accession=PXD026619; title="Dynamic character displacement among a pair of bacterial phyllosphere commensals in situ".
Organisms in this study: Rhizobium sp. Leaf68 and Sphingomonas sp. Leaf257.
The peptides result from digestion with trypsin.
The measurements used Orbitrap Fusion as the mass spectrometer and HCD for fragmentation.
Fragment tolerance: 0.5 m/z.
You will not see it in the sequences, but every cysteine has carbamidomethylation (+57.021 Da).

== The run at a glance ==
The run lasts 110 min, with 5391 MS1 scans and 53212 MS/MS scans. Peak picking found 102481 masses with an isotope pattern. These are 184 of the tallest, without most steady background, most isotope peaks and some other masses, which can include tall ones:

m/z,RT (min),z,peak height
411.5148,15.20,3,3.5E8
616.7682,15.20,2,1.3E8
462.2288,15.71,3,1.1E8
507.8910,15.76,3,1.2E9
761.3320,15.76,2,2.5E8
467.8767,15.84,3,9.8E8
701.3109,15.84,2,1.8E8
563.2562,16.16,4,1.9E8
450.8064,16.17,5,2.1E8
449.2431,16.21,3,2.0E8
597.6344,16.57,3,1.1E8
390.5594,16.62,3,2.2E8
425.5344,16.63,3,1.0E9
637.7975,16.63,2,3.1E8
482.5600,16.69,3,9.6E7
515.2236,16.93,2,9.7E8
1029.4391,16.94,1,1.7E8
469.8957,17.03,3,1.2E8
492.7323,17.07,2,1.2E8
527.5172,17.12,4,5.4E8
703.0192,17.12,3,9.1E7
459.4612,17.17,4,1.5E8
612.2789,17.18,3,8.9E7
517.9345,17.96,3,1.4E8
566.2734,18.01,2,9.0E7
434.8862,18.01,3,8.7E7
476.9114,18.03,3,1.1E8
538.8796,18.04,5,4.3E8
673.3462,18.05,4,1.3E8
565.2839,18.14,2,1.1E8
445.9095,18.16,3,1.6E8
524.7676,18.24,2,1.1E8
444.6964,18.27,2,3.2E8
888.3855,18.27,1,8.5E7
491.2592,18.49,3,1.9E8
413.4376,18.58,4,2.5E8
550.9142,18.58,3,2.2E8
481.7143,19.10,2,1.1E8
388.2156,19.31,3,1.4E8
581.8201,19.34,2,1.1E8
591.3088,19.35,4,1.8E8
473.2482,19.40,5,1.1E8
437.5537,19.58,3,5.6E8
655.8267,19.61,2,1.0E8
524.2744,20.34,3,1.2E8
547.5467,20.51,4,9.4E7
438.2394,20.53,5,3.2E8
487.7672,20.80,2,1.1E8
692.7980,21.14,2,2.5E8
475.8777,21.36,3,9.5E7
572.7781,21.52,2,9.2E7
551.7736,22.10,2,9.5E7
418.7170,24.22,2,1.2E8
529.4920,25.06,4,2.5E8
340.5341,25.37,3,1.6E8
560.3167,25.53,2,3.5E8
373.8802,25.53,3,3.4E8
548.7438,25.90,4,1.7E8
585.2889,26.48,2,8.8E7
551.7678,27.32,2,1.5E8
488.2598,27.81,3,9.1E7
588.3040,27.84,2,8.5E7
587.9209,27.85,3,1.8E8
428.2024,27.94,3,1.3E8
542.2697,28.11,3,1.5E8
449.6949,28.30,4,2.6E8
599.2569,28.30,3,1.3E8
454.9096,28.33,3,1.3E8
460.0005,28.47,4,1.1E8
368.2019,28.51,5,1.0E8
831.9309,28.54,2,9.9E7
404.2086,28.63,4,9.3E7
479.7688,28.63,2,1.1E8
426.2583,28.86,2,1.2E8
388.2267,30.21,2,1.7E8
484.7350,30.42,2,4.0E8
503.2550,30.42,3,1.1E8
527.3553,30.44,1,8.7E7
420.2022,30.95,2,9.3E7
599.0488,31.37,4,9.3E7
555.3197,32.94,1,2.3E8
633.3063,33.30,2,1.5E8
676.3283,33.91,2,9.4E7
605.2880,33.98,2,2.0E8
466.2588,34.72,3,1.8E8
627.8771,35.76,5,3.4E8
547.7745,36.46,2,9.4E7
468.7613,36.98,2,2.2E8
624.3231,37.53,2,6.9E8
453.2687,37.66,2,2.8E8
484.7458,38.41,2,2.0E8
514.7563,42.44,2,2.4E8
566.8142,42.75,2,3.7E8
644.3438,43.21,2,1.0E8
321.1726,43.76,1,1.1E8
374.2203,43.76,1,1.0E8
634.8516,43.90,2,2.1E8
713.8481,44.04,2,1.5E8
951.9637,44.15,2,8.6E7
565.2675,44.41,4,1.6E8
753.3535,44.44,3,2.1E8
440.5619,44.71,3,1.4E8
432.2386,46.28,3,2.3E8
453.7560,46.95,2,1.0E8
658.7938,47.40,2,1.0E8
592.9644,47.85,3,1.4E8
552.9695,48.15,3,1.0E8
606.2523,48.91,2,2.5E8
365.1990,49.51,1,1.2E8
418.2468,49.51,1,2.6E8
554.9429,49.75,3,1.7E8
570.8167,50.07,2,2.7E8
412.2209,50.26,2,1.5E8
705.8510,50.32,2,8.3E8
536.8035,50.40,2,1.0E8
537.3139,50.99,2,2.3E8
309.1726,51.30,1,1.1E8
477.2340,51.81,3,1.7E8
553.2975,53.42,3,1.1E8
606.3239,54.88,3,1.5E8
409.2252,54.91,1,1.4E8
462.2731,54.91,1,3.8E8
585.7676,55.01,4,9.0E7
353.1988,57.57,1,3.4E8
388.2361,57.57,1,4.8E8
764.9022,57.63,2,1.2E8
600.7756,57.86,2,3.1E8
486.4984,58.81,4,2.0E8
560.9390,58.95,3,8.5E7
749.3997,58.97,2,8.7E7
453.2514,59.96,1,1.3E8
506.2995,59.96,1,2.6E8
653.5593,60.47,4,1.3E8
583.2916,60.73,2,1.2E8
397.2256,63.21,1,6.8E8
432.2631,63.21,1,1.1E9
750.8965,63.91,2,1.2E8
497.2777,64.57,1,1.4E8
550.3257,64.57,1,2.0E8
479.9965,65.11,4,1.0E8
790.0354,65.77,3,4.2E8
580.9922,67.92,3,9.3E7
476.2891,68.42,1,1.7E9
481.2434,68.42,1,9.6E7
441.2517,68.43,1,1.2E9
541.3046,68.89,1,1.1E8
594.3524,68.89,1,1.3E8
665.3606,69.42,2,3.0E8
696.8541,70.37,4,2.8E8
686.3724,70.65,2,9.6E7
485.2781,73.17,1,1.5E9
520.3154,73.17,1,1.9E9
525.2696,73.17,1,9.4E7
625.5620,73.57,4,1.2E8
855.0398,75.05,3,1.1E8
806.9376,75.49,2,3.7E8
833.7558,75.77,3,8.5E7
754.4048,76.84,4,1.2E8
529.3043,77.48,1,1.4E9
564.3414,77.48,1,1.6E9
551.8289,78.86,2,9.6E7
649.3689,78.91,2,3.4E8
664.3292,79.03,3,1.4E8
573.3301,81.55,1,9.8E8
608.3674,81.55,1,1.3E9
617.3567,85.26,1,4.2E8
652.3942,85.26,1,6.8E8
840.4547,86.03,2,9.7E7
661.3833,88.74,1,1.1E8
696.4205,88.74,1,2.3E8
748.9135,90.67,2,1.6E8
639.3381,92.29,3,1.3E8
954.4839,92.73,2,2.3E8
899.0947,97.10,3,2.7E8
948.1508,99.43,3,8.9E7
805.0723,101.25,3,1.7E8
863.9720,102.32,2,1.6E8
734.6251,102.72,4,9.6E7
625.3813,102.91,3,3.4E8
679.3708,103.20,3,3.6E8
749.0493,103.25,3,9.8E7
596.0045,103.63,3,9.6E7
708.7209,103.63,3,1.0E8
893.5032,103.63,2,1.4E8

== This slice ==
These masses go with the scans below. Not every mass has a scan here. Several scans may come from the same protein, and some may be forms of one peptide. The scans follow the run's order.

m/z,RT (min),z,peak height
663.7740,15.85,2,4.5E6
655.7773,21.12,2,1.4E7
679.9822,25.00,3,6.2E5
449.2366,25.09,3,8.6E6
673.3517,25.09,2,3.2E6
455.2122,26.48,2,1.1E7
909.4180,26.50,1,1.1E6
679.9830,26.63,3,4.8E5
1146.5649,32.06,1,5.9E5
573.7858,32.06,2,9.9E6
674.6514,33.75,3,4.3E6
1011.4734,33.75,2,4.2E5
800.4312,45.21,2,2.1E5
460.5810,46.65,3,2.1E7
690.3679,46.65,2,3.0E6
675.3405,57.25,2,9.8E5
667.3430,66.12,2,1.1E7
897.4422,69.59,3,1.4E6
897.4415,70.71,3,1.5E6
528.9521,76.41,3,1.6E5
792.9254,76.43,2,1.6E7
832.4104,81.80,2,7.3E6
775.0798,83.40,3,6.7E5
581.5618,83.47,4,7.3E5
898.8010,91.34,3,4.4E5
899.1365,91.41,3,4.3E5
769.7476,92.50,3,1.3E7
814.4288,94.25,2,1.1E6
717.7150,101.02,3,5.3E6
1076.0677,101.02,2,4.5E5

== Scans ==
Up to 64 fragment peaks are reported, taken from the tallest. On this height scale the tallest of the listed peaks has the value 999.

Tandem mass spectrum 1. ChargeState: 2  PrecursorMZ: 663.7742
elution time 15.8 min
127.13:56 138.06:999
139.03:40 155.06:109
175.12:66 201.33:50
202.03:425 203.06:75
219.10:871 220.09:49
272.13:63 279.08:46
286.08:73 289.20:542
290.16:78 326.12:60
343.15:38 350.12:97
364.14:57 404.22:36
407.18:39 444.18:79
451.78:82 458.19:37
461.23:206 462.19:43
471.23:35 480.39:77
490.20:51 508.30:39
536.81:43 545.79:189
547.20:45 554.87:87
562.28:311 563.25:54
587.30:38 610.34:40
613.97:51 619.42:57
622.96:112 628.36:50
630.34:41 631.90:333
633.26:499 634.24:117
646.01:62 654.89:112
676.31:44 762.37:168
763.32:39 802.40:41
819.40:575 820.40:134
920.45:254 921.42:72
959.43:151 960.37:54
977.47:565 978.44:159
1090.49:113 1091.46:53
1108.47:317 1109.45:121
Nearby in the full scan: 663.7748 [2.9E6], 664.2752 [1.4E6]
Leading candidate: AM(ox)MGTGEATGDNR
Estimated probability: 99%
Source protein: Cell division protein FtsZ (ftsZ, A0ABU5LRY7, Sphingomonas sanguinis)
Ion assignments: 175.12 y1, 219.10 b2, 272.13 y2-NH3, 289.20 y2, 350.12 b3, 404.22 y3, 407.18 b4, 444.18 y4-NH3, 451.78 y9-H2O++, 461.23 y4, 462.19 y4 isotope, 490.20 b5-H2O, 508.30 b5, 545.79 y11-H2O++, 547.20 b6-H2O, 554.87 y11++, 562.28 y5, 563.25 y5 isotope, 628.36 y12++, 633.26 y6, 634.24 y6 isotope, 654.89 precursor-H2O++, 676.31 b7-H2O, 762.37 y7, 763.32 y7 isotope, 802.40 y8-NH3, 819.40 y8, 820.40 y8 isotope, 920.45 y9, 921.42 y9 isotope, 959.43 y10-H2O, 977.47 y10, 978.44 y10 isotope, 1090.49 y11-H2O, 1108.47 y11, 1109.45 y11 isotope

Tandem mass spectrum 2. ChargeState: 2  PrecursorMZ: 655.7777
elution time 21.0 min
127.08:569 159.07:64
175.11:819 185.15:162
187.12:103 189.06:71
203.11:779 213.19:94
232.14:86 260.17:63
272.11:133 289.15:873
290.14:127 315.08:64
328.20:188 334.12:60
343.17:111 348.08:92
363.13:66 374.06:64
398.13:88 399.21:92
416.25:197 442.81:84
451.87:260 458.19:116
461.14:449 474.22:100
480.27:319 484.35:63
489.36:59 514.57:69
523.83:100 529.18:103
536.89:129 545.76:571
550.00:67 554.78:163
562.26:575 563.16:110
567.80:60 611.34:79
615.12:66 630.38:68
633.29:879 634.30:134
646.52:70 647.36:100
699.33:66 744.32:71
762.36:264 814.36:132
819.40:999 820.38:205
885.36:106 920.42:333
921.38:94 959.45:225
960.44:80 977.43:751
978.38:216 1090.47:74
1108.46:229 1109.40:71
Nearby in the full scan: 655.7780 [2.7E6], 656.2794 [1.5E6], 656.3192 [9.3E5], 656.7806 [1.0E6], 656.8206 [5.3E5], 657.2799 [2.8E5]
Relative to scan 1, this peptide measures about 15.99 Da lighter. The peaks in common include scan 1's y5, y6, y7, y8, y9, y10, y11 and y11++. Shifted by that mass: that scan's b2 to 203.11, b3 to 334.12.
Leading candidate: AMMGTGEATGDNR
Estimated probability: 99%
Source protein: Cell division protein FtsZ (ftsZ, A0ABU5LRY7, Sphingomonas sanguinis)
Ion assignments: 175.11 y1 or a2, 185.15 b2-H2O, 203.11 b2, 272.11 y2-NH3, 289.15 y2, 334.12 b3, 363.13 a4, 451.87 y9-H2O++, 461.14 y4, 474.22 b5-H2O, 489.36 y10++, 554.78 y11++, 562.26 y5, 563.16 y5 isotope, 611.34 y12-H2O++, 633.29 y6, 634.30 y6 isotope, 744.32 y7-H2O, 762.36 y7, 819.40 y8, 820.38 y8 isotope, 920.42 y9, 921.38 y9 isotope, 959.45 y10-H2O, 977.43 y10, 978.38 y10 isotope, 1090.47 y11-H2O, 1108.46 y11, 1109.40 y11 isotope

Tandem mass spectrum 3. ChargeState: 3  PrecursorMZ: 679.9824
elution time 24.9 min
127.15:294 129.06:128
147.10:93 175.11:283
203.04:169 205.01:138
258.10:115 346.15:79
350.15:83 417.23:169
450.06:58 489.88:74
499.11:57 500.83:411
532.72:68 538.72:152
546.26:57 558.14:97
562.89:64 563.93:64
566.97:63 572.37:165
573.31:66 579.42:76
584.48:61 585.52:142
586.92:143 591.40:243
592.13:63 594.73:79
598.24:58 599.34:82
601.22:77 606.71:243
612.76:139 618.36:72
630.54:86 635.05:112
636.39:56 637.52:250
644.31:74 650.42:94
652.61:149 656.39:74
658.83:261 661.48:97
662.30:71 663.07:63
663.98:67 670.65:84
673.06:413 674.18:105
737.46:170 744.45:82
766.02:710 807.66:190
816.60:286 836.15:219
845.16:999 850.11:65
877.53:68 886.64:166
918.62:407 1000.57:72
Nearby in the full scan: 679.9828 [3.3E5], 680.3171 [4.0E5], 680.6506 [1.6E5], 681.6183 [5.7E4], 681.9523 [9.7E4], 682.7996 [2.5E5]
Compared with scan 1, this peptide measures about 711.39 Da heavier. Recurring here: scan 1's b3. Shifted by that mass: scan 1's y1 to 886.64 (y8 here), y2 to 1000.57 (y9 here).
Leading candidate: AMM(ox)GTGEATGDNRAIEAAQK
Estimated probability: 99%
Source protein: Cell division protein FtsZ (ftsZ, A0ABU5LRY7, Sphingomonas sanguinis)
Ion assignments: 129.06 y1-H2O, 147.10 y1, 175.11 a2, 203.04 b2, 258.10 y2-NH3, 346.15 y3, 350.15 b3, 417.23 y4, 500.83 y9++, 546.26 y5, 586.92 y11++, 612.76 y18+++, 637.52 y12++, 663.98 y13-H2O++, 673.06 y13++, 737.46 y14++, 766.02 y15++, 816.60 y16++, 845.16 y17++, 886.64 y8, 918.62 y18++, 1000.57 y9

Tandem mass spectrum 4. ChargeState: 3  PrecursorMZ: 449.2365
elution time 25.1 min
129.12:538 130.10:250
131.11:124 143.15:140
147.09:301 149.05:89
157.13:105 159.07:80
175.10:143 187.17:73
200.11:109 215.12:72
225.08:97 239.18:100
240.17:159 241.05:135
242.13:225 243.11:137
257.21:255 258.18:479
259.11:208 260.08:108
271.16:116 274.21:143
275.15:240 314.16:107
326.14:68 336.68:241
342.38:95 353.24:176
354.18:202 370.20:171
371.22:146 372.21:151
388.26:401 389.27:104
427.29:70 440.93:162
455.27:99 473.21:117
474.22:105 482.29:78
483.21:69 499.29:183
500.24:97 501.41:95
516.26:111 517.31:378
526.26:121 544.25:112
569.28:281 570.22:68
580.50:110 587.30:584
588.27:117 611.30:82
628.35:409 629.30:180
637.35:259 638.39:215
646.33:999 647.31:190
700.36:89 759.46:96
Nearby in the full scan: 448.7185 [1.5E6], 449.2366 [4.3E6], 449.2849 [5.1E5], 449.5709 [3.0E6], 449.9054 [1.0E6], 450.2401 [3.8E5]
Leading candidate: AKSADGGIEELQK
Estimated probability: 99%
Source protein: Cell division protein FtsZ (ftsZ, A0ABU5LRY7, Sphingomonas sanguinis)
Ion assignments: 129.12 y1-H2O, 147.09 y1, 200.11 b2, 258.18 y2-NH3, 275.15 y2, 370.20 y3-H2O, 388.26 y3, 389.27 y3 isotope, 455.27 b5-H2O, 473.21 b5, 499.29 y4-H2O, 517.31 y4, 569.28 b7-H2O, 587.30 b7, 588.27 b7 isotope, 628.35 y5-H2O, 646.33 y5, 647.31 y5 isotope, 700.36 b8, 759.46 y6

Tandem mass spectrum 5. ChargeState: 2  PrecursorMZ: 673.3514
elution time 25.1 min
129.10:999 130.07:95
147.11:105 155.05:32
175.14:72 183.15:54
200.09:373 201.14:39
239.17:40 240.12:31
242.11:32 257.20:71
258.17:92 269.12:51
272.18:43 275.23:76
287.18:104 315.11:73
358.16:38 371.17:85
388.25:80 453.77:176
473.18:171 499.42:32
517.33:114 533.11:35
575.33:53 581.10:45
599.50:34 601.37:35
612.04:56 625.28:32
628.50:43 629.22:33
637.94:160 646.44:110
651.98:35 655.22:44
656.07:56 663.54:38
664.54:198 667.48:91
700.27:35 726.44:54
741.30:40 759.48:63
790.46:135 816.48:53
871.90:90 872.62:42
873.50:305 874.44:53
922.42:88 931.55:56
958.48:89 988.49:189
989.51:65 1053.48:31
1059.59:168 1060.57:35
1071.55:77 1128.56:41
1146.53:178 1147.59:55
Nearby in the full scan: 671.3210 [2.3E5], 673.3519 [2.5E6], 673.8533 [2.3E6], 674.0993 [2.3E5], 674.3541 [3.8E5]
Same neutral mass as scan 4, in a different charge state and at about the same time. Shared peaks include that scan's b5, b8, y1, y2, y3, y4, y5 and y6.
Leading candidate: AKSADGGIEELQK
Estimated probability: 99%
Source protein: Cell division protein FtsZ (ftsZ, A0ABU5LRY7, Sphingomonas sanguinis)
Ion assignments: 129.10 y1-H2O, 147.11 y1, 183.15 b2-NH3, 200.09 b2, 257.20 y2-H2O, 258.17 y2-NH3, 269.12 b3-H2O, 275.23 y2, 287.18 b3, 358.16 b4, 371.17 y3-NH3 or y6-H2O++, 388.25 y3, 473.18 b5, 517.33 y4, 637.94 y12++, 646.44 y5, 664.54 precursor-H2O++, 700.27 b8, 759.48 y6, 816.48 y7, 873.50 y8, 874.44 y8 isotope, 958.48 b10, 988.49 y9, 989.51 y9 isotope, 1053.48 b11-H2O, 1059.59 y10, 1060.57 y10 isotope, 1071.55 b11, 1128.56 y11-H2O, 1146.53 y11, 1147.59 y11 isotope

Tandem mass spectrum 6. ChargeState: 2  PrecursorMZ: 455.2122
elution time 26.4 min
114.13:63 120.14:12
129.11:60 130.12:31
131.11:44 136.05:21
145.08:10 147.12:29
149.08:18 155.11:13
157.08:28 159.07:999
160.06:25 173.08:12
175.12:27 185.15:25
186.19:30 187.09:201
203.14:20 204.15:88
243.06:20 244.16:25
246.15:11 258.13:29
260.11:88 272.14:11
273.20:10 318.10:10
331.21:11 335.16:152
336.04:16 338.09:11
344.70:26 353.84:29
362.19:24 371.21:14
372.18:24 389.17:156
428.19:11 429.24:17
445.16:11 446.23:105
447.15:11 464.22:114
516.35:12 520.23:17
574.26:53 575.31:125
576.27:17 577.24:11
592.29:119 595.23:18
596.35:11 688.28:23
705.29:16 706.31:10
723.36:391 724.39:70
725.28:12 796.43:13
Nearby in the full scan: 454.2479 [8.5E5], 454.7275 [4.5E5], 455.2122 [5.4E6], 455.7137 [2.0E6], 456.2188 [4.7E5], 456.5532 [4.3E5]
Leading candidate: SVMQEMGK
Estimated probability: 99%
Source protein: Cell division protein FtsZ (ftsZ, A0ABU5LRY7, Sphingomonas sanguinis)
Ion assignments: 129.11 y1-H2O, 147.12 y1, 159.07 a2, 186.19 y2-H2O, 187.09 b2, 204.15 y2, 335.16 y3, 362.19 y6++, 464.22 y4, 574.26 y5-H2O, 575.31 b5, 576.27 b5 isotope, 592.29 y5, 688.28 b6-H2O, 723.36 y6, 724.39 y6 isotope

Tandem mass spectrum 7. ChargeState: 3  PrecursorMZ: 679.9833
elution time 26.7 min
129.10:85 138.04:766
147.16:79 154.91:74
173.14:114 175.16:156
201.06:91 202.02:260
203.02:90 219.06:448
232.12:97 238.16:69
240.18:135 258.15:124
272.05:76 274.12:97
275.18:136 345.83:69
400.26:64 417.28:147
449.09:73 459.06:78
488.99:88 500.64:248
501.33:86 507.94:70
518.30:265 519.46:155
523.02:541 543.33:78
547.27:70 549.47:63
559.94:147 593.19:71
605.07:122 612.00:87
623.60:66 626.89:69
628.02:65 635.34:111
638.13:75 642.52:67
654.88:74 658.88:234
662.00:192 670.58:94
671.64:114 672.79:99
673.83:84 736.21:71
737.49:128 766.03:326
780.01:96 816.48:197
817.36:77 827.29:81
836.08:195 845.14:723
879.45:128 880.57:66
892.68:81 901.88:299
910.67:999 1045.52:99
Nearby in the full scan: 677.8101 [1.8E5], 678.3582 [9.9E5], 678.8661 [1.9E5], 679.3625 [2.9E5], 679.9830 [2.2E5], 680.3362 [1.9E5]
The same precursor as scan 3, but 2 min later. A modification may sit on another residue here, which would move the fragments between the two sites. Shared peaks include scan 3's y1, y4, y14++, y15++, y16++ and y17++.
Leading candidate: AM(ox)MGTGEATGDNRAIEAAQK
Estimated probability: 99%
Source protein: Cell division protein FtsZ (ftsZ, A0ABU5LRY7, Sphingomonas sanguinis)
Ion assignments: 129.10 y1-H2O, 138.04 y2++, 147.16 y1, 201.06 b2-H2O, 219.06 b2, 258.15 y2-NH3, 275.18 y2, 400.26 y4-NH3, 417.28 y4, 449.09 y13+++, 547.27 b6-H2O, 549.47 y10-H2O++, 654.88 b13++, 737.49 y14++, 766.03 y15++, 816.48 y16++, 836.08 y17-H2O++, 845.14 y17++, 910.67 y18++

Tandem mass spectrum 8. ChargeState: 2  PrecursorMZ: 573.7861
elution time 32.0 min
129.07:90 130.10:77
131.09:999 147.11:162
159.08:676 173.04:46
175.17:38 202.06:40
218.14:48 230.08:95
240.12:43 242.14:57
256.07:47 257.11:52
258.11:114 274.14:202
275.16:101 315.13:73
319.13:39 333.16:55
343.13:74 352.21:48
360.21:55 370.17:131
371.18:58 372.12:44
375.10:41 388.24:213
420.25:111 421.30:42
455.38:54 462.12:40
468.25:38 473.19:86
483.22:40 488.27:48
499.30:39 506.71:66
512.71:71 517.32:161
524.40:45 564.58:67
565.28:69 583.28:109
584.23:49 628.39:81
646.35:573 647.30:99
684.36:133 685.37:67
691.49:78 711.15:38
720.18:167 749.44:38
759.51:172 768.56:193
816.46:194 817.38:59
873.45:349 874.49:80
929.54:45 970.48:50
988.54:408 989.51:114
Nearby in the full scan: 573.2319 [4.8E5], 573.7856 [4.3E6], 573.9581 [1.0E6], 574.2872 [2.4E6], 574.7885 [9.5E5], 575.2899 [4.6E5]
Against scan 4, the neutral mass is about 199.13 Da lighter. Recurring here: scan 4's y1, y2, y3, y4, y5 and y6. Moved by the same mass: that scan's b5 to 274.14 (b3 here).
Leading candidate: SADGGIEELQK
Estimated probability: 99%
Source protein: Cell division protein FtsZ (ftsZ, A0ABU5LRY7, Sphingomonas sanguinis)
Ion assignments: 129.07 y1-H2O, 131.09 a2, 147.11 y1, 159.08 b2, 256.07 b3-H2O, 258.11 y2-NH3, 274.14 b3, 275.16 y2, 360.21 a5, 370.17 b5-H2O, 388.24 y3, 483.22 b6-H2O, 499.30 y4-H2O, 517.32 y4, 628.39 y5-H2O, 646.35 y5, 647.30 y5 isotope, 759.51 y6, 816.46 y7, 817.38 y7 isotope, 873.45 y8, 874.49 y8 isotope, 970.48 y9-H2O, 988.54 y9, 989.51 y9 isotope

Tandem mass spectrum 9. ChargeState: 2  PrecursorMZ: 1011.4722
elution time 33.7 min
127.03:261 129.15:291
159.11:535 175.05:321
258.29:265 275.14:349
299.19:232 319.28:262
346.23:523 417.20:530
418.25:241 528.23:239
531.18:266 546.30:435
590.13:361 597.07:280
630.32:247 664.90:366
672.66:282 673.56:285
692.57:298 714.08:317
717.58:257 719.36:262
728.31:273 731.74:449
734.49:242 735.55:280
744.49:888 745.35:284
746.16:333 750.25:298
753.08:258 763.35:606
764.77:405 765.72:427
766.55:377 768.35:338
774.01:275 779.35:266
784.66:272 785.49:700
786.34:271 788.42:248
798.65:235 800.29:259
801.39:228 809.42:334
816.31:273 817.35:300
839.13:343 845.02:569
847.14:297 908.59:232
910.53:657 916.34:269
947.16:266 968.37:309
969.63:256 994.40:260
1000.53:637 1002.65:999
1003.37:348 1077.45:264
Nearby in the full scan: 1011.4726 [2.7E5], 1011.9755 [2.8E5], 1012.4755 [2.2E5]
Compared with scan 3, the neutral mass is about 16.00 Da lighter. Shared peaks include scan 3's y3, y4, y5, y9, y16++ and y17++. Shifted by that mass, divided by the ion's charge: scan 3's y18++ to 910.53.
Leading candidate: AMMGTGEATGDNRAIEAAQK
Estimated probability: 99%
Source protein: Cell division protein FtsZ (ftsZ, A0ABU5LRY7, Sphingomonas sanguinis)
Ion assignments: 175.05 a2, 275.14 y2, 346.23 y3, 417.20 y4, 528.23 y5-H2O, 531.18 b6-H2O, 546.30 y5, 816.31 y16++, 845.02 y17++, 910.53 y18++, 994.40 a11, 1000.53 y9, 1002.65 precursor-H2O++

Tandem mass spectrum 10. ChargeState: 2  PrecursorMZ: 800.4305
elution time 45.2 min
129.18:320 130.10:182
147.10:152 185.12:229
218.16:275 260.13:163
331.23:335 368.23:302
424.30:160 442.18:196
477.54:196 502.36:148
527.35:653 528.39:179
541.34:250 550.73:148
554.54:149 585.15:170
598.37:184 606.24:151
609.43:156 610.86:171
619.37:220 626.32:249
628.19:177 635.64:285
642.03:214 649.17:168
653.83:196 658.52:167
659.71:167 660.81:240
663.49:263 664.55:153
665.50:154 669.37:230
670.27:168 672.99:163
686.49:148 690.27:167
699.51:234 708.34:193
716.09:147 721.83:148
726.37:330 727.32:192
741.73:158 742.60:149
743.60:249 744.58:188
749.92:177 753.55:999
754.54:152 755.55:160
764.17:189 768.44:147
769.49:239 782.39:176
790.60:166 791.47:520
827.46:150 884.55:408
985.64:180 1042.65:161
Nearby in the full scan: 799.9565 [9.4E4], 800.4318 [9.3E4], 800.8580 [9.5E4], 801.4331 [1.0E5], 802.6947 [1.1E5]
Leading candidate: IAAGMGGGTGTGAAPVIAK
Estimated probability: 99%
Source protein: Cell division protein FtsZ (ftsZ, A0ABU5LRY7, Sphingomonas sanguinis)
Ion assignments: 129.18 y1-H2O, 147.10 y1, 185.12 b2, 218.16 y2, 331.23 y3, 527.35 y5, 528.39 y5 isotope, 598.37 y6, 669.37 y7, 672.99 y16++, 708.34 y17++ or y8-H2O, 726.37 y8, 727.32 y8 isotope, 791.47 precursor-H2O++, 827.46 y9, 884.55 y10, 985.64 y11, 1042.65 y12

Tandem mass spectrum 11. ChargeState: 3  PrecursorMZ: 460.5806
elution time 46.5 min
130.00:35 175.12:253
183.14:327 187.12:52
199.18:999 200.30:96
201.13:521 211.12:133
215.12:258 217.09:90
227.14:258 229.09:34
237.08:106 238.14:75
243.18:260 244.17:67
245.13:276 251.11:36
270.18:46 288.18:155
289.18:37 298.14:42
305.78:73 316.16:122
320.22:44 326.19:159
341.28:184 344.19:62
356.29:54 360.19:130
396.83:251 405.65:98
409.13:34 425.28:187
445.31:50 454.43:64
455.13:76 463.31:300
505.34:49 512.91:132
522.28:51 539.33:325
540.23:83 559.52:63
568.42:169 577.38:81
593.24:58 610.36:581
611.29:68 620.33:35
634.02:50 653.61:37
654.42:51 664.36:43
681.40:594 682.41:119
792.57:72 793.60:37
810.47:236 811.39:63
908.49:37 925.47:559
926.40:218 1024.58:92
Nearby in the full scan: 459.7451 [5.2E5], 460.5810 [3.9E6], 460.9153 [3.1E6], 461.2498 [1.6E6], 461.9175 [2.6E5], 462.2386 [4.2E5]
Leading candidate: LLEVDEAANHIR
Estimated probability: 99%
Source protein: Cell division protein FtsZ (ftsZ, A0ABU5LRY7, Sphingomonas sanguinis)
Ion assignments: 175.12 y1, 199.18 a2, 227.14 b2, 288.18 y2, 305.78 y5++, 341.28 y6++ or b6-H2O++, 356.29 b3, 396.83 y7-H2O++, 405.65 y7++, 425.28 y3, 463.31 y8++, 512.91 y9++, 522.28 y4-NH3, 539.33 y4, 540.23 y4 isotope, 568.42 y10-H2O++, 577.38 y10++, 610.36 y5, 611.29 y5 isotope, 634.02 y11++, 664.36 y6-NH3, 681.40 y6, 682.41 y6 isotope, 810.47 y7, 811.39 y7 isotope, 908.49 y8-NH3, 925.47 y8, 926.40 y8 isotope, 1024.58 y9

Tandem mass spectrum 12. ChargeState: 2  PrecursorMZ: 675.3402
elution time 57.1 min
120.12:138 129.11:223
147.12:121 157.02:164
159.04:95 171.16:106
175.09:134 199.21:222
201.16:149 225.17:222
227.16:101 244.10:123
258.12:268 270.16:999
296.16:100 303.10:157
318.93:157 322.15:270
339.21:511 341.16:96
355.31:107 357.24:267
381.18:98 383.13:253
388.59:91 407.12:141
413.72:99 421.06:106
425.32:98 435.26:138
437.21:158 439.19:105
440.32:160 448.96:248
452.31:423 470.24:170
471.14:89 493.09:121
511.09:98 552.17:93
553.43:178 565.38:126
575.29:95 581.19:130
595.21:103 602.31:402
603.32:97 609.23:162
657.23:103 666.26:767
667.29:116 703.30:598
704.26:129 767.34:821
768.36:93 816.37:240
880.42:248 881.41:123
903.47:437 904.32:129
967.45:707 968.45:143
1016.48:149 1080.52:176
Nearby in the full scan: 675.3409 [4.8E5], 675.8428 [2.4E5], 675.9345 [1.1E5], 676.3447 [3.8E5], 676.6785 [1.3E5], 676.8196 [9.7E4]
Leading candidate: GVIISITGGDDM(ox)R
Estimated probability: 99%
Source protein: Cell division protein FtsZ (ftsZ, A0ABU5LRY7, Sphingomonas sanguinis)
Ion assignments: 129.11 a2, 157.02 b2, 175.09 y1, 270.16 b3, 322.15 y2, 355.31 a4, 383.13 b4, 437.21 y3, 452.31 b5-H2O, 470.24 b5, 552.17 y4, 565.38 b6-H2O, 609.23 y5, 666.26 y6, 667.29 y6 isotope, 767.34 y7, 768.36 y7 isotope, 880.42 y8, 881.41 y8 isotope, 967.45 y9, 968.45 y9 isotope, 1080.52 y10

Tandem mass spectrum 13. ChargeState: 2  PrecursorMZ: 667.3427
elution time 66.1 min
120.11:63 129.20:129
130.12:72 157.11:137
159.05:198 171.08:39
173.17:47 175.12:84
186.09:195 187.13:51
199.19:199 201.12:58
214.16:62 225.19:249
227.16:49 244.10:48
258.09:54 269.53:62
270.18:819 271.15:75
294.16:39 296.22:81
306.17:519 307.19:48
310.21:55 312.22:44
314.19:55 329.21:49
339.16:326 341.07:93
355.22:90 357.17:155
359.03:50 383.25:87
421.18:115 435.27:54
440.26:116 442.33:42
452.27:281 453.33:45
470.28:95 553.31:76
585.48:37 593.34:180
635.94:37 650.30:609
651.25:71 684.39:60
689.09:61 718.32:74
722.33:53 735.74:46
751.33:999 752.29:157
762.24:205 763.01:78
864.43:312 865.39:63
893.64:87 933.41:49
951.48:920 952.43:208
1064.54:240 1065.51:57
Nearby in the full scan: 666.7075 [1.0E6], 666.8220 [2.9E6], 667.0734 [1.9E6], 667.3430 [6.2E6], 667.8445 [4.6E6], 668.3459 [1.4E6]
Relative to scan 12, this peptide measures about 15.99 Da lighter. The peaks in common include scan 12's b2, b3, b4, b5 and y1. Shifted by that mass: scan 12's y2 to 306.17, y3 to 421.18, y5 to 593.34, y6 to 650.30, y7 to 751.33.
Leading candidate: GVIISITGGDDMR
Estimated probability: 99%
Source protein: Cell division protein FtsZ (ftsZ, A0ABU5LRY7, Sphingomonas sanguinis)
Ion assignments: 129.20 a2, 157.11 b2, 175.12 y1, 270.18 b3, 306.17 y2, 355.22 a4, 383.25 b4, 421.18 y3, 442.33 a5, 452.27 b5-H2O, 470.28 b5, 593.34 y5, 650.30 y6, 651.25 y6 isotope, 684.39 b7, 751.33 y7, 752.29 y7 isotope, 864.43 y8, 865.39 y8 isotope, 933.41 y9-H2O, 951.48 y9, 952.43 y9 isotope, 1064.54 y10, 1065.51 y10 isotope

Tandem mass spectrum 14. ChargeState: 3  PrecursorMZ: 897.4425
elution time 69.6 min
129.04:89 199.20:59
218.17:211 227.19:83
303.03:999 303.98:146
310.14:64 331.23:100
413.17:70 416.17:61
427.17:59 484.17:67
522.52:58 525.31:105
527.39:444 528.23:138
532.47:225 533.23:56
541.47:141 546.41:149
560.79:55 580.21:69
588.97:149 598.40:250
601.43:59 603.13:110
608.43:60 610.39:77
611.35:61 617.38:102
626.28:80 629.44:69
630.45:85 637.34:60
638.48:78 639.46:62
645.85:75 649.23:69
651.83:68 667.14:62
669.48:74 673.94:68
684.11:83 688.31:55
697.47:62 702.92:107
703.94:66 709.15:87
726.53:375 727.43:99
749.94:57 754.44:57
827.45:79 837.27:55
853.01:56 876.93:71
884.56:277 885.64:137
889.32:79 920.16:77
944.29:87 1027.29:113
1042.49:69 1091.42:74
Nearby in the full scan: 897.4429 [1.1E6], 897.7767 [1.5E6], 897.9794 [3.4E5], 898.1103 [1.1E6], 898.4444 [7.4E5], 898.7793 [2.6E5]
Relative to scan 10, the neutral mass is about 1090.46 Da heavier. Recurring here: that scan's y2, y3, y5, y6, y7, y8, y9 and y10.
Leading candidate: LLEGSHM(ox)CFIAAGMGGGTGTGAAPVIAK
Estimated probability: 98%
Source protein: Cell division protein FtsZ (ftsZ, A0ABU5LRY7, Sphingomonas sanguinis)
Ion assignments: 129.04 y1-H2O, 199.20 a2, 218.17 y2, 227.19 b2, 331.23 y3, 413.17 b4, 527.39 y5, 528.23 y5 isotope, 546.41 b9++, 598.40 y6, 603.13 b10++, 637.34 b6, 638.48 b11++, 669.48 y7, 673.94 b12++, 726.53 y8, 727.43 y8 isotope, 827.45 y9, 884.56 y10, 885.64 y10 isotope, 944.29 b8, 1027.29 y22++, 1091.42 b9

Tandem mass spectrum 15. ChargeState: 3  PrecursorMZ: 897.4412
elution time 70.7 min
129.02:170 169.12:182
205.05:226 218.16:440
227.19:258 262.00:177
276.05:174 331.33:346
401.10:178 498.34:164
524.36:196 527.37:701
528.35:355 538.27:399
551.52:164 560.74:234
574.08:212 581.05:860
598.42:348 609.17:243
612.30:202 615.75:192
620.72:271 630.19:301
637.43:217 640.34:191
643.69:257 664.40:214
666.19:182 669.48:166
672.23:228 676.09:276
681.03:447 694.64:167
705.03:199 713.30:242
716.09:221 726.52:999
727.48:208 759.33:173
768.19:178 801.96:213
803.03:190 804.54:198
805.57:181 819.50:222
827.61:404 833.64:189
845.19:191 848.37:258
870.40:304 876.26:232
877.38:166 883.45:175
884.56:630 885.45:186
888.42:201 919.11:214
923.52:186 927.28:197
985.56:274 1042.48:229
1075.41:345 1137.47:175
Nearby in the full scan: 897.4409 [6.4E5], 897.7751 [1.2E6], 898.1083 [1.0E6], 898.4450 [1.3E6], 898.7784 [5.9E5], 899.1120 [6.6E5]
The same precursor as scan 14. A modification may sit on another residue here, which would move the fragments between the two sites. Recurring here: that scan's y2, y3, y5, y6, y7, y8, y9 and y10.
Leading candidate: LLEGSHMCFIAAGM(ox)GGGTGTGAAPVIAK
Estimated probability: 99%
Source protein: Cell division protein FtsZ (ftsZ, A0ABU5LRY7, Sphingomonas sanguinis)
Ion assignments: 218.16 y2, 227.19 b2, 331.33 y3, 527.37 y5, 538.27 b9++, 598.42 y6, 630.19 b11++, 637.43 b6, 669.48 y7, 681.03 y16++, 694.64 b13++, 726.52 y8, 727.48 y8 isotope, 827.61 y9, 884.56 y10, 885.45 y10 isotope, 923.52 b19-H2O++, 985.56 y11, 1042.48 y12, 1075.41 b9

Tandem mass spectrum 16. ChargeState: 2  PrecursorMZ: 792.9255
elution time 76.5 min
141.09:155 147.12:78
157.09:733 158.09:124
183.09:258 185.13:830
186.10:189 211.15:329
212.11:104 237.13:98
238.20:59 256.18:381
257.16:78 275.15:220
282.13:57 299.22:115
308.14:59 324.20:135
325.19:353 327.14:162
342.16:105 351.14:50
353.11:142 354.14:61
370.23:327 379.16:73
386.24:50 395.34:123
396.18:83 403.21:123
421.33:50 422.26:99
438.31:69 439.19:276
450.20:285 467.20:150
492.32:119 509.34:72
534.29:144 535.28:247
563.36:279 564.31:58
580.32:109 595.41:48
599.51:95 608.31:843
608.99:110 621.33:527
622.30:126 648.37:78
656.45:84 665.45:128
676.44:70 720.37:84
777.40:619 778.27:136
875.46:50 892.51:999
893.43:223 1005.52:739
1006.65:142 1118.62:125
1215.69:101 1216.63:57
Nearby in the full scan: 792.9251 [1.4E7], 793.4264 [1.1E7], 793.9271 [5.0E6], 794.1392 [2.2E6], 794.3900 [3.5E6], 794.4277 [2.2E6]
Leading candidate: AIANPLLDGVSMQGAK
Estimated probability: 99%
Source protein: Cell division protein FtsZ (ftsZ, A0ABU5LRY7, Sphingomonas sanguinis)
Ion assignments: 147.12 y1, 157.09 a2, 185.13 b2, 256.18 b3, 275.15 y3, 342.16 a4, 353.11 b4-NH3, 370.23 b4, 386.24 y4-NH3, 403.21 y4, 439.19 a5, 450.20 b5-NH3, 467.20 b5, 534.29 y5, 563.36 b6-NH3, 564.31 b6-NH3 isotope, 580.32 b6, 599.51 y12-H2O++, 608.31 y12++, 621.33 y6, 622.30 y6 isotope, 656.45 y13-H2O++, 665.45 a7 or y13++, 676.44 b7-NH3, 720.37 y7, 777.40 y8, 778.27 y8 isotope, 875.46 y9-NH3, 892.51 y9, 893.43 y9 isotope, 1005.52 y10, 1006.65 y10 isotope, 1118.62 y11, 1215.69 y12, 1216.63 y12 isotope

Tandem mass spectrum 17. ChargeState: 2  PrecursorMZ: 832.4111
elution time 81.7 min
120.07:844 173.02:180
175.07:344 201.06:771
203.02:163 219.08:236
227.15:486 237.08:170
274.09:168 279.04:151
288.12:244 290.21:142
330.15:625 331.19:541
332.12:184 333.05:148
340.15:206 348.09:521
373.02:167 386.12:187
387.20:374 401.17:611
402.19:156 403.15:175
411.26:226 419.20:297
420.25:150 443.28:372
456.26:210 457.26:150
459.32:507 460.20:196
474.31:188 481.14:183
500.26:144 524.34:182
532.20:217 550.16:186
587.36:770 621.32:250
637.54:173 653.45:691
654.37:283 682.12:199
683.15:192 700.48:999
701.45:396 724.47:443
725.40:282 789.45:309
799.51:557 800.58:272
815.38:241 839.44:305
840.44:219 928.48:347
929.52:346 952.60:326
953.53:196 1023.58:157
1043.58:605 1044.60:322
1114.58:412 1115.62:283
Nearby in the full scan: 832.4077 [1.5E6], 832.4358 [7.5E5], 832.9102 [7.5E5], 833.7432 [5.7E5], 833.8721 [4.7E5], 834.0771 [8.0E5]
Leading candidate: EAFAMADEVLQQGVR
Estimated probability: 99%
Source protein: Cell division protein FtsZ (ftsZ, A0ABU5LRY7, Sphingomonas sanguinis)
Ion assignments: 120.07 imm. F, 173.02 a2, 175.07 y1, 201.06 b2, 274.09 y2, 330.15 b3-H2O, 348.09 b3, 401.17 b4-H2O, 402.19 b4-H2O isotope, 419.20 b4, 459.32 y4, 460.20 y4 isotope, 532.20 b5-H2O, 550.16 b5, 587.36 y5, 621.32 b6, 700.48 y6, 701.45 y6 isotope, 799.51 y7, 800.58 y7 isotope, 928.48 y8, 1043.58 y9, 1044.60 y9 isotope, 1114.58 y10, 1115.62 y10 isotope

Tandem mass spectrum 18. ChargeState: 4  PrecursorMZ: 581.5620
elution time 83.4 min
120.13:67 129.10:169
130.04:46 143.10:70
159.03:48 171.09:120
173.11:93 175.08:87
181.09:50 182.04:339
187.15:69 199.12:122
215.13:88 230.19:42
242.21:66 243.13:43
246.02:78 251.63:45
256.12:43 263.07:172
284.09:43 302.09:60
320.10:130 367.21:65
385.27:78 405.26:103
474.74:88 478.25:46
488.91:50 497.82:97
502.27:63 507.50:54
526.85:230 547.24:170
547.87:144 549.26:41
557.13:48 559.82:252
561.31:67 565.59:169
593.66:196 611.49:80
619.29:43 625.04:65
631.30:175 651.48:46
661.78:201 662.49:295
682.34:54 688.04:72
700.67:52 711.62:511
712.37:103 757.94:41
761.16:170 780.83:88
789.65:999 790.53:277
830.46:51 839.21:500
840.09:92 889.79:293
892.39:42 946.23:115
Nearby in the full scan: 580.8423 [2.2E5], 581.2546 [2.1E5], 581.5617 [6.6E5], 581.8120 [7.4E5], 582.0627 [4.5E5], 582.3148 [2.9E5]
Leading candidate: DM(ox)GILTVGVVTKPFAFEGNRR
Estimated probability: 99%
Source protein: Cell division protein FtsZ (ftsZ, A0ABU5LRY7, Sphingomonas sanguinis)
Ion assignments: 120.13 imm. F, 175.08 y1, 251.63 y4++, 263.07 b2, 302.09 b3-H2O, 320.10 b3, 405.26 a4, 474.74 y12+++, 502.27 y4, 526.85 y14+++, 547.24 y9++, 559.82 y15+++, 593.66 y16+++, 611.49 y10++, 631.30 y5, 661.78 y11++, 711.62 y12++, 761.16 y13++, 789.65 y14++, 839.21 y15++, 889.79 y16++, 946.23 y17++

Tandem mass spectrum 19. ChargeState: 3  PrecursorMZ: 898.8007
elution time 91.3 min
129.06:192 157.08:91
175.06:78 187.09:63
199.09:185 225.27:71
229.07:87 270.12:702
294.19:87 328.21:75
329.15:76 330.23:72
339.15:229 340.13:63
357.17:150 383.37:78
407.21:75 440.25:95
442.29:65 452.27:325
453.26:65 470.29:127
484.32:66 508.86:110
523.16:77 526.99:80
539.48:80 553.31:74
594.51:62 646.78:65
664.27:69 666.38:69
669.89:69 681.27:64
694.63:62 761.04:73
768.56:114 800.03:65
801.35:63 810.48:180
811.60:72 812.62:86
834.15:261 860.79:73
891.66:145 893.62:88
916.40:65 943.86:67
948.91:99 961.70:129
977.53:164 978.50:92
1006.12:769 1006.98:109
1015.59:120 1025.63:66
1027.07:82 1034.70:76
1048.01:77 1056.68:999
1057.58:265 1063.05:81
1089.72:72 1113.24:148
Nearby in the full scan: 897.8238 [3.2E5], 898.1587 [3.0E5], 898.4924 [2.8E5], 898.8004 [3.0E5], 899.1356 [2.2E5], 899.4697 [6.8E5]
Relative to scan 11, the neutral mass is about 1314.66 Da heavier. The peaks in common include that scan's y1, y4, y6 and y7.
Leading candidate: GVIISITGGDDMRLLEVDEAANHIR
Estimated probability: 98%
Source protein: Cell division protein FtsZ (ftsZ, A0ABU5LRY7, Sphingomonas sanguinis)
Ion assignments: 129.06 a2, 157.08 b2, 175.06 y1, 383.37 b4, 407.21 y3-H2O, 442.29 a5, 452.27 b5-H2O, 453.26 b5-H2O isotope, 470.29 b5, 539.48 y4, 664.27 y6-NH3, 666.38 b7-H2O, 681.27 y6, 768.56 y13++, 810.48 y7, 811.60 y7 isotope, 834.15 y14++, 891.66 y15++, 948.91 y16++, 977.53 y17++, 1006.12 y18++, 1056.68 y19++, 1113.24 y20++

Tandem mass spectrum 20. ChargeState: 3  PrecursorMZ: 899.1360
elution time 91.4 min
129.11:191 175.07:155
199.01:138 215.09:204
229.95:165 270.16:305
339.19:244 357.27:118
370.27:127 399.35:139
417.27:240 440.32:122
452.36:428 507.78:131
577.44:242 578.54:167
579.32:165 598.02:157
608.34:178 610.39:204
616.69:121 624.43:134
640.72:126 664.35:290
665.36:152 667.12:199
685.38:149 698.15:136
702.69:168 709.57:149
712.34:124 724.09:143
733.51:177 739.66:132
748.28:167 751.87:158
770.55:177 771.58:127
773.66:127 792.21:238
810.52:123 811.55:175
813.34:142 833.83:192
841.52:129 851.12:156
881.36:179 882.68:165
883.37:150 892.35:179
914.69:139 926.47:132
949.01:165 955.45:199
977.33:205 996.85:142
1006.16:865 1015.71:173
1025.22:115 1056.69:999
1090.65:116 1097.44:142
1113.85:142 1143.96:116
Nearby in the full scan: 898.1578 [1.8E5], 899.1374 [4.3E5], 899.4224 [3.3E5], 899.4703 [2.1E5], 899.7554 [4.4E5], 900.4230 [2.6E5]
Leading candidate: GVIISITGGDDMRLLEVDEAANHIR isolated at M+1
Estimated probability: 85%
Source protein: Cell division protein FtsZ (ftsZ, A0ABU5LRY7, Sphingomonas sanguinis)
Ion assignments: 129.11 a2, 175.07 y1, 270.16 b3 or y2-H2O, 452.36 b5-H2O, 577.44 y10++, 610.39 y5, 664.35 y6-NH3, 665.36 y6-NH3 isotope, 810.52 y7, 833.83 y14++, 949.01 y16++, 977.33 y17++, 1006.16 y18++, 1056.69 y19++

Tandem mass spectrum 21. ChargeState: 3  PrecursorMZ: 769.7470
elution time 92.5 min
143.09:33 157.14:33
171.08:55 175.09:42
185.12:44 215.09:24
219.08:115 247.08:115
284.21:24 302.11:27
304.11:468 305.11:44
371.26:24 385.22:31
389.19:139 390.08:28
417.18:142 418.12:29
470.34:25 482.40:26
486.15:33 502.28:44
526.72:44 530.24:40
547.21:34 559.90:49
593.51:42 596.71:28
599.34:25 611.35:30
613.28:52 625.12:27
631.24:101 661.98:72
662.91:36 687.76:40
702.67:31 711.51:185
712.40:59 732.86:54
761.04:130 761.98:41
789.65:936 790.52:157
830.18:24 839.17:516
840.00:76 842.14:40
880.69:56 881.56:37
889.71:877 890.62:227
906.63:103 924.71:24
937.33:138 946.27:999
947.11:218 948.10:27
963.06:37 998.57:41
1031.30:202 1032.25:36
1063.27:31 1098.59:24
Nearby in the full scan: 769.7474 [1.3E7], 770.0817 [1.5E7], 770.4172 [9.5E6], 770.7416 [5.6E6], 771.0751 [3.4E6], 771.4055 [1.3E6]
Relative to scan 18, the neutral mass is about 16.00 Da lighter. The peaks in common include that scan's y1, y10++, y11++, y12++, y13++, y14++, y16++ and y17++. Moved by the same mass: that scan's b2 to 247.08, b3 to 304.11.
Leading candidate: DMGILTVGVVTKPFAFEGNRR
Estimated probability: 99%
Source protein: Cell division protein FtsZ (ftsZ, A0ABU5LRY7, Sphingomonas sanguinis)
Ion assignments: 157.14 y1-H2O, 175.09 y1, 219.08 a2, 247.08 b2, 304.11 b3, 389.19 a4, 417.18 b4, 418.12 b4 isotope, 530.24 b5, 611.35 y10++, 631.24 y5 or b6, 661.98 y11++, 711.51 y12++, 761.04 y13++, 789.65 y14++, 839.17 y15++ or b16++, 889.71 y16++, 937.33 y17-H2O++ or y17-NH3++, 946.27 y17++, 1031.30 y19++

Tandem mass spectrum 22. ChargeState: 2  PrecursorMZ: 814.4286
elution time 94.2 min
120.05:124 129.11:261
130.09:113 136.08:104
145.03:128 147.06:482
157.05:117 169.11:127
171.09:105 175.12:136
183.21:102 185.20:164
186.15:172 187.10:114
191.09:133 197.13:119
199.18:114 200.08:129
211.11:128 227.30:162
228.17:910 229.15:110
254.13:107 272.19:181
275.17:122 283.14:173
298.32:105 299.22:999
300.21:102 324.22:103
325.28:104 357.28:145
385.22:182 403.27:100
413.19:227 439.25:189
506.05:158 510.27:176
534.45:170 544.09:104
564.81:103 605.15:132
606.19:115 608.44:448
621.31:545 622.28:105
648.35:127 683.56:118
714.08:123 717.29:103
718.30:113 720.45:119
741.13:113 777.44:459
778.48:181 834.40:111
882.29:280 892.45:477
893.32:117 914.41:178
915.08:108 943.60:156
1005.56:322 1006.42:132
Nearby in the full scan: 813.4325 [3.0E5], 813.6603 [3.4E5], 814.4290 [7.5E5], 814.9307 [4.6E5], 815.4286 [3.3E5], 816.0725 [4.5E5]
Against scan 16, the neutral mass is about 43.01 Da heavier. Shared peaks include scan 16's y4, y5, y6, y7, y8, y9, y10 and y12++. Shifted by that mass: scan 16's b2 to 228.17, b3 to 299.22, b4 to 413.19, b5 to 510.27.
Leading candidate: (carb)-AIANPLLDGVSMQGAK
Estimated probability: 80%
Source protein: Cell division protein FtsZ (ftsZ, A0ABU5LRY7, Sphingomonas sanguinis), if the peptide is right
Ion assignments: 129.11 y1-H2O, 147.06 y1, 200.08 a2 or y2-H2O, 228.17 b2, 275.17 y3, 299.22 b3, 385.22 a4 or y4-H2O, 403.27 y4, 413.19 b4, 510.27 b5, 534.45 y5, 608.44 y12++, 621.31 y6, 622.28 y6 isotope, 720.45 y7, 777.44 y8, 778.48 y8 isotope, 892.45 y9, 893.32 y9 isotope, 1005.56 y10, 1006.42 y10 isotope

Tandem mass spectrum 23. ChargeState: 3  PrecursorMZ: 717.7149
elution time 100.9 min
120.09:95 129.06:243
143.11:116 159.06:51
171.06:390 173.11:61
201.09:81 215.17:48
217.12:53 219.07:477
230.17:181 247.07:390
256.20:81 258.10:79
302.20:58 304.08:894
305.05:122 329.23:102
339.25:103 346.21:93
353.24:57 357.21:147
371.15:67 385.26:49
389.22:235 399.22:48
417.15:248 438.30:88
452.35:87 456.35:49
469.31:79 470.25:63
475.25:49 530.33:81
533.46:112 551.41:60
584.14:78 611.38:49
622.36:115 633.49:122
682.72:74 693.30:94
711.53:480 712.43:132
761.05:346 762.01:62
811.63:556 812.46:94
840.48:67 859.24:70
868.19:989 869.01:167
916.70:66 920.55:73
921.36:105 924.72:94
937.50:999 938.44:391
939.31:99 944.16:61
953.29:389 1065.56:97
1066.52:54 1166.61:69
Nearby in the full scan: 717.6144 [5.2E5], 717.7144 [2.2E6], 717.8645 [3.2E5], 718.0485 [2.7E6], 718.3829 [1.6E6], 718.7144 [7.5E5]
Compared with scan 21, this peptide measures about 156.10 Da lighter. Recurring here: that scan's b2, b3, b4 and b5. Shifted by that mass, divided by the ion's charge: scan 21's y10++ to 533.46 (y9++ here), y12++ to 633.49 (y11++ here), y13++ to 682.72 (y12++ here), y14++ to 711.53 (y13++ here), y16++ to 811.63 (y15++ here).
Leading candidate: DMGILTVGVVTKPFAFEGNR
Estimated probability: 99%
Source protein: Cell division protein FtsZ (ftsZ, A0ABU5LRY7, Sphingomonas sanguinis)
Ion assignments: 120.09 imm. F, 219.07 a2, 247.07 b2, 304.08 b3, 329.23 y3-NH3, 346.21 y3, 389.22 a4, 399.22 b4-H2O, 417.15 b4, 469.31 y8++, 475.25 y4, 530.33 b5, 533.46 y9++, 622.36 y5, 633.49 y11++, 682.72 y12++, 693.30 y6, 711.53 y13++, 761.05 y14++, 811.63 y15++, 840.48 y7, 868.19 y16++, 924.72 y17++, 937.50 y8, 938.44 y8 isotope, 944.16 y18-H2O++, 953.29 y18++, 1065.56 y9, 1066.52 y9 isotope, 1166.61 y10

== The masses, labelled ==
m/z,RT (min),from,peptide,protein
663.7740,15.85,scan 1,AM(ox)MGTGEATGDNR,ftsZ
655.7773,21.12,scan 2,AMMGTGEATGDNR,ftsZ
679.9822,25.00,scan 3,AMM(ox)GTGEATGDNRAIEAAQK,ftsZ
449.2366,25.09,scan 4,AKSADGGIEELQK,ftsZ
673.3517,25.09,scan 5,AKSADGGIEELQK,ftsZ
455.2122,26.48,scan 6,SVMQEMGK,ftsZ
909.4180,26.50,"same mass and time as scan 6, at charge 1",SVMQEMGK,ftsZ
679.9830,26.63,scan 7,AM(ox)MGTGEATGDNRAIEAAQK,ftsZ
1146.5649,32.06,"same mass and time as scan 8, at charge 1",SADGGIEELQK,ftsZ
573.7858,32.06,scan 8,SADGGIEELQK,ftsZ
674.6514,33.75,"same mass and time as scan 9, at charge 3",AMMGTGEATGDNRAIEAAQK,ftsZ
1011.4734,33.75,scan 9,AMMGTGEATGDNRAIEAAQK,ftsZ
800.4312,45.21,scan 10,IAAGMGGGTGTGAAPVIAK,ftsZ
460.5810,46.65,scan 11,LLEVDEAANHIR,ftsZ
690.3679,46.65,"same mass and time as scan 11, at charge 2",LLEVDEAANHIR,ftsZ
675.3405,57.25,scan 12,GVIISITGGDDM(ox)R,ftsZ
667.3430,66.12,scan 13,GVIISITGGDDMR,ftsZ
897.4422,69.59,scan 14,LLEGSHM(ox)CFIAAGMGGGTGTGAAPVIAK,ftsZ
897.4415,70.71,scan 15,LLEGSHMCFIAAGM(ox)GGGTGTGAAPVIAK,ftsZ
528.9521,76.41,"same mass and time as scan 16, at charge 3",AIANPLLDGVSMQGAK,ftsZ
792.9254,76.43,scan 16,AIANPLLDGVSMQGAK,ftsZ
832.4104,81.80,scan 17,EAFAMADEVLQQGVR,ftsZ
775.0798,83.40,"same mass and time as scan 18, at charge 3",DM(ox)GILTVGVVTKPFAFEGNRR,ftsZ
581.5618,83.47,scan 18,DM(ox)GILTVGVVTKPFAFEGNRR,ftsZ
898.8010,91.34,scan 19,GVIISITGGDDMRLLEVDEAANHIR,ftsZ
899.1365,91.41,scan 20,GVIISITGGDDMRLLEVDEAANHIR isolated at M+1,ftsZ
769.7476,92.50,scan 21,DMGILTVGVVTKPFAFEGNRR,ftsZ
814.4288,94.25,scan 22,(carb)-AIANPLLDGVSMQGAK (uncertain),"ftsZ, if the peptide is right"
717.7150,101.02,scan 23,DMGILTVGVVTKPFAFEGNR,ftsZ
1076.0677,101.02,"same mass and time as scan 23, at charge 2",DMGILTVGVVTKPFAFEGNR,ftsZ

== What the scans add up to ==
- Scans 1, 2, 3, 4, 5, 6, 7, 8, 9, 10, 11, 12, 13, 14, 15, 16, 17, 18, 19, 20, 21 and 23: 14 peptides of Cell division protein FtsZ (ftsZ, A0ABU5LRY7, Sphingomonas sanguinis). These scans cover residues 95-122, 126-159, 184-198 and 219-287 of its 509 residues. Scan 22 may belong here too.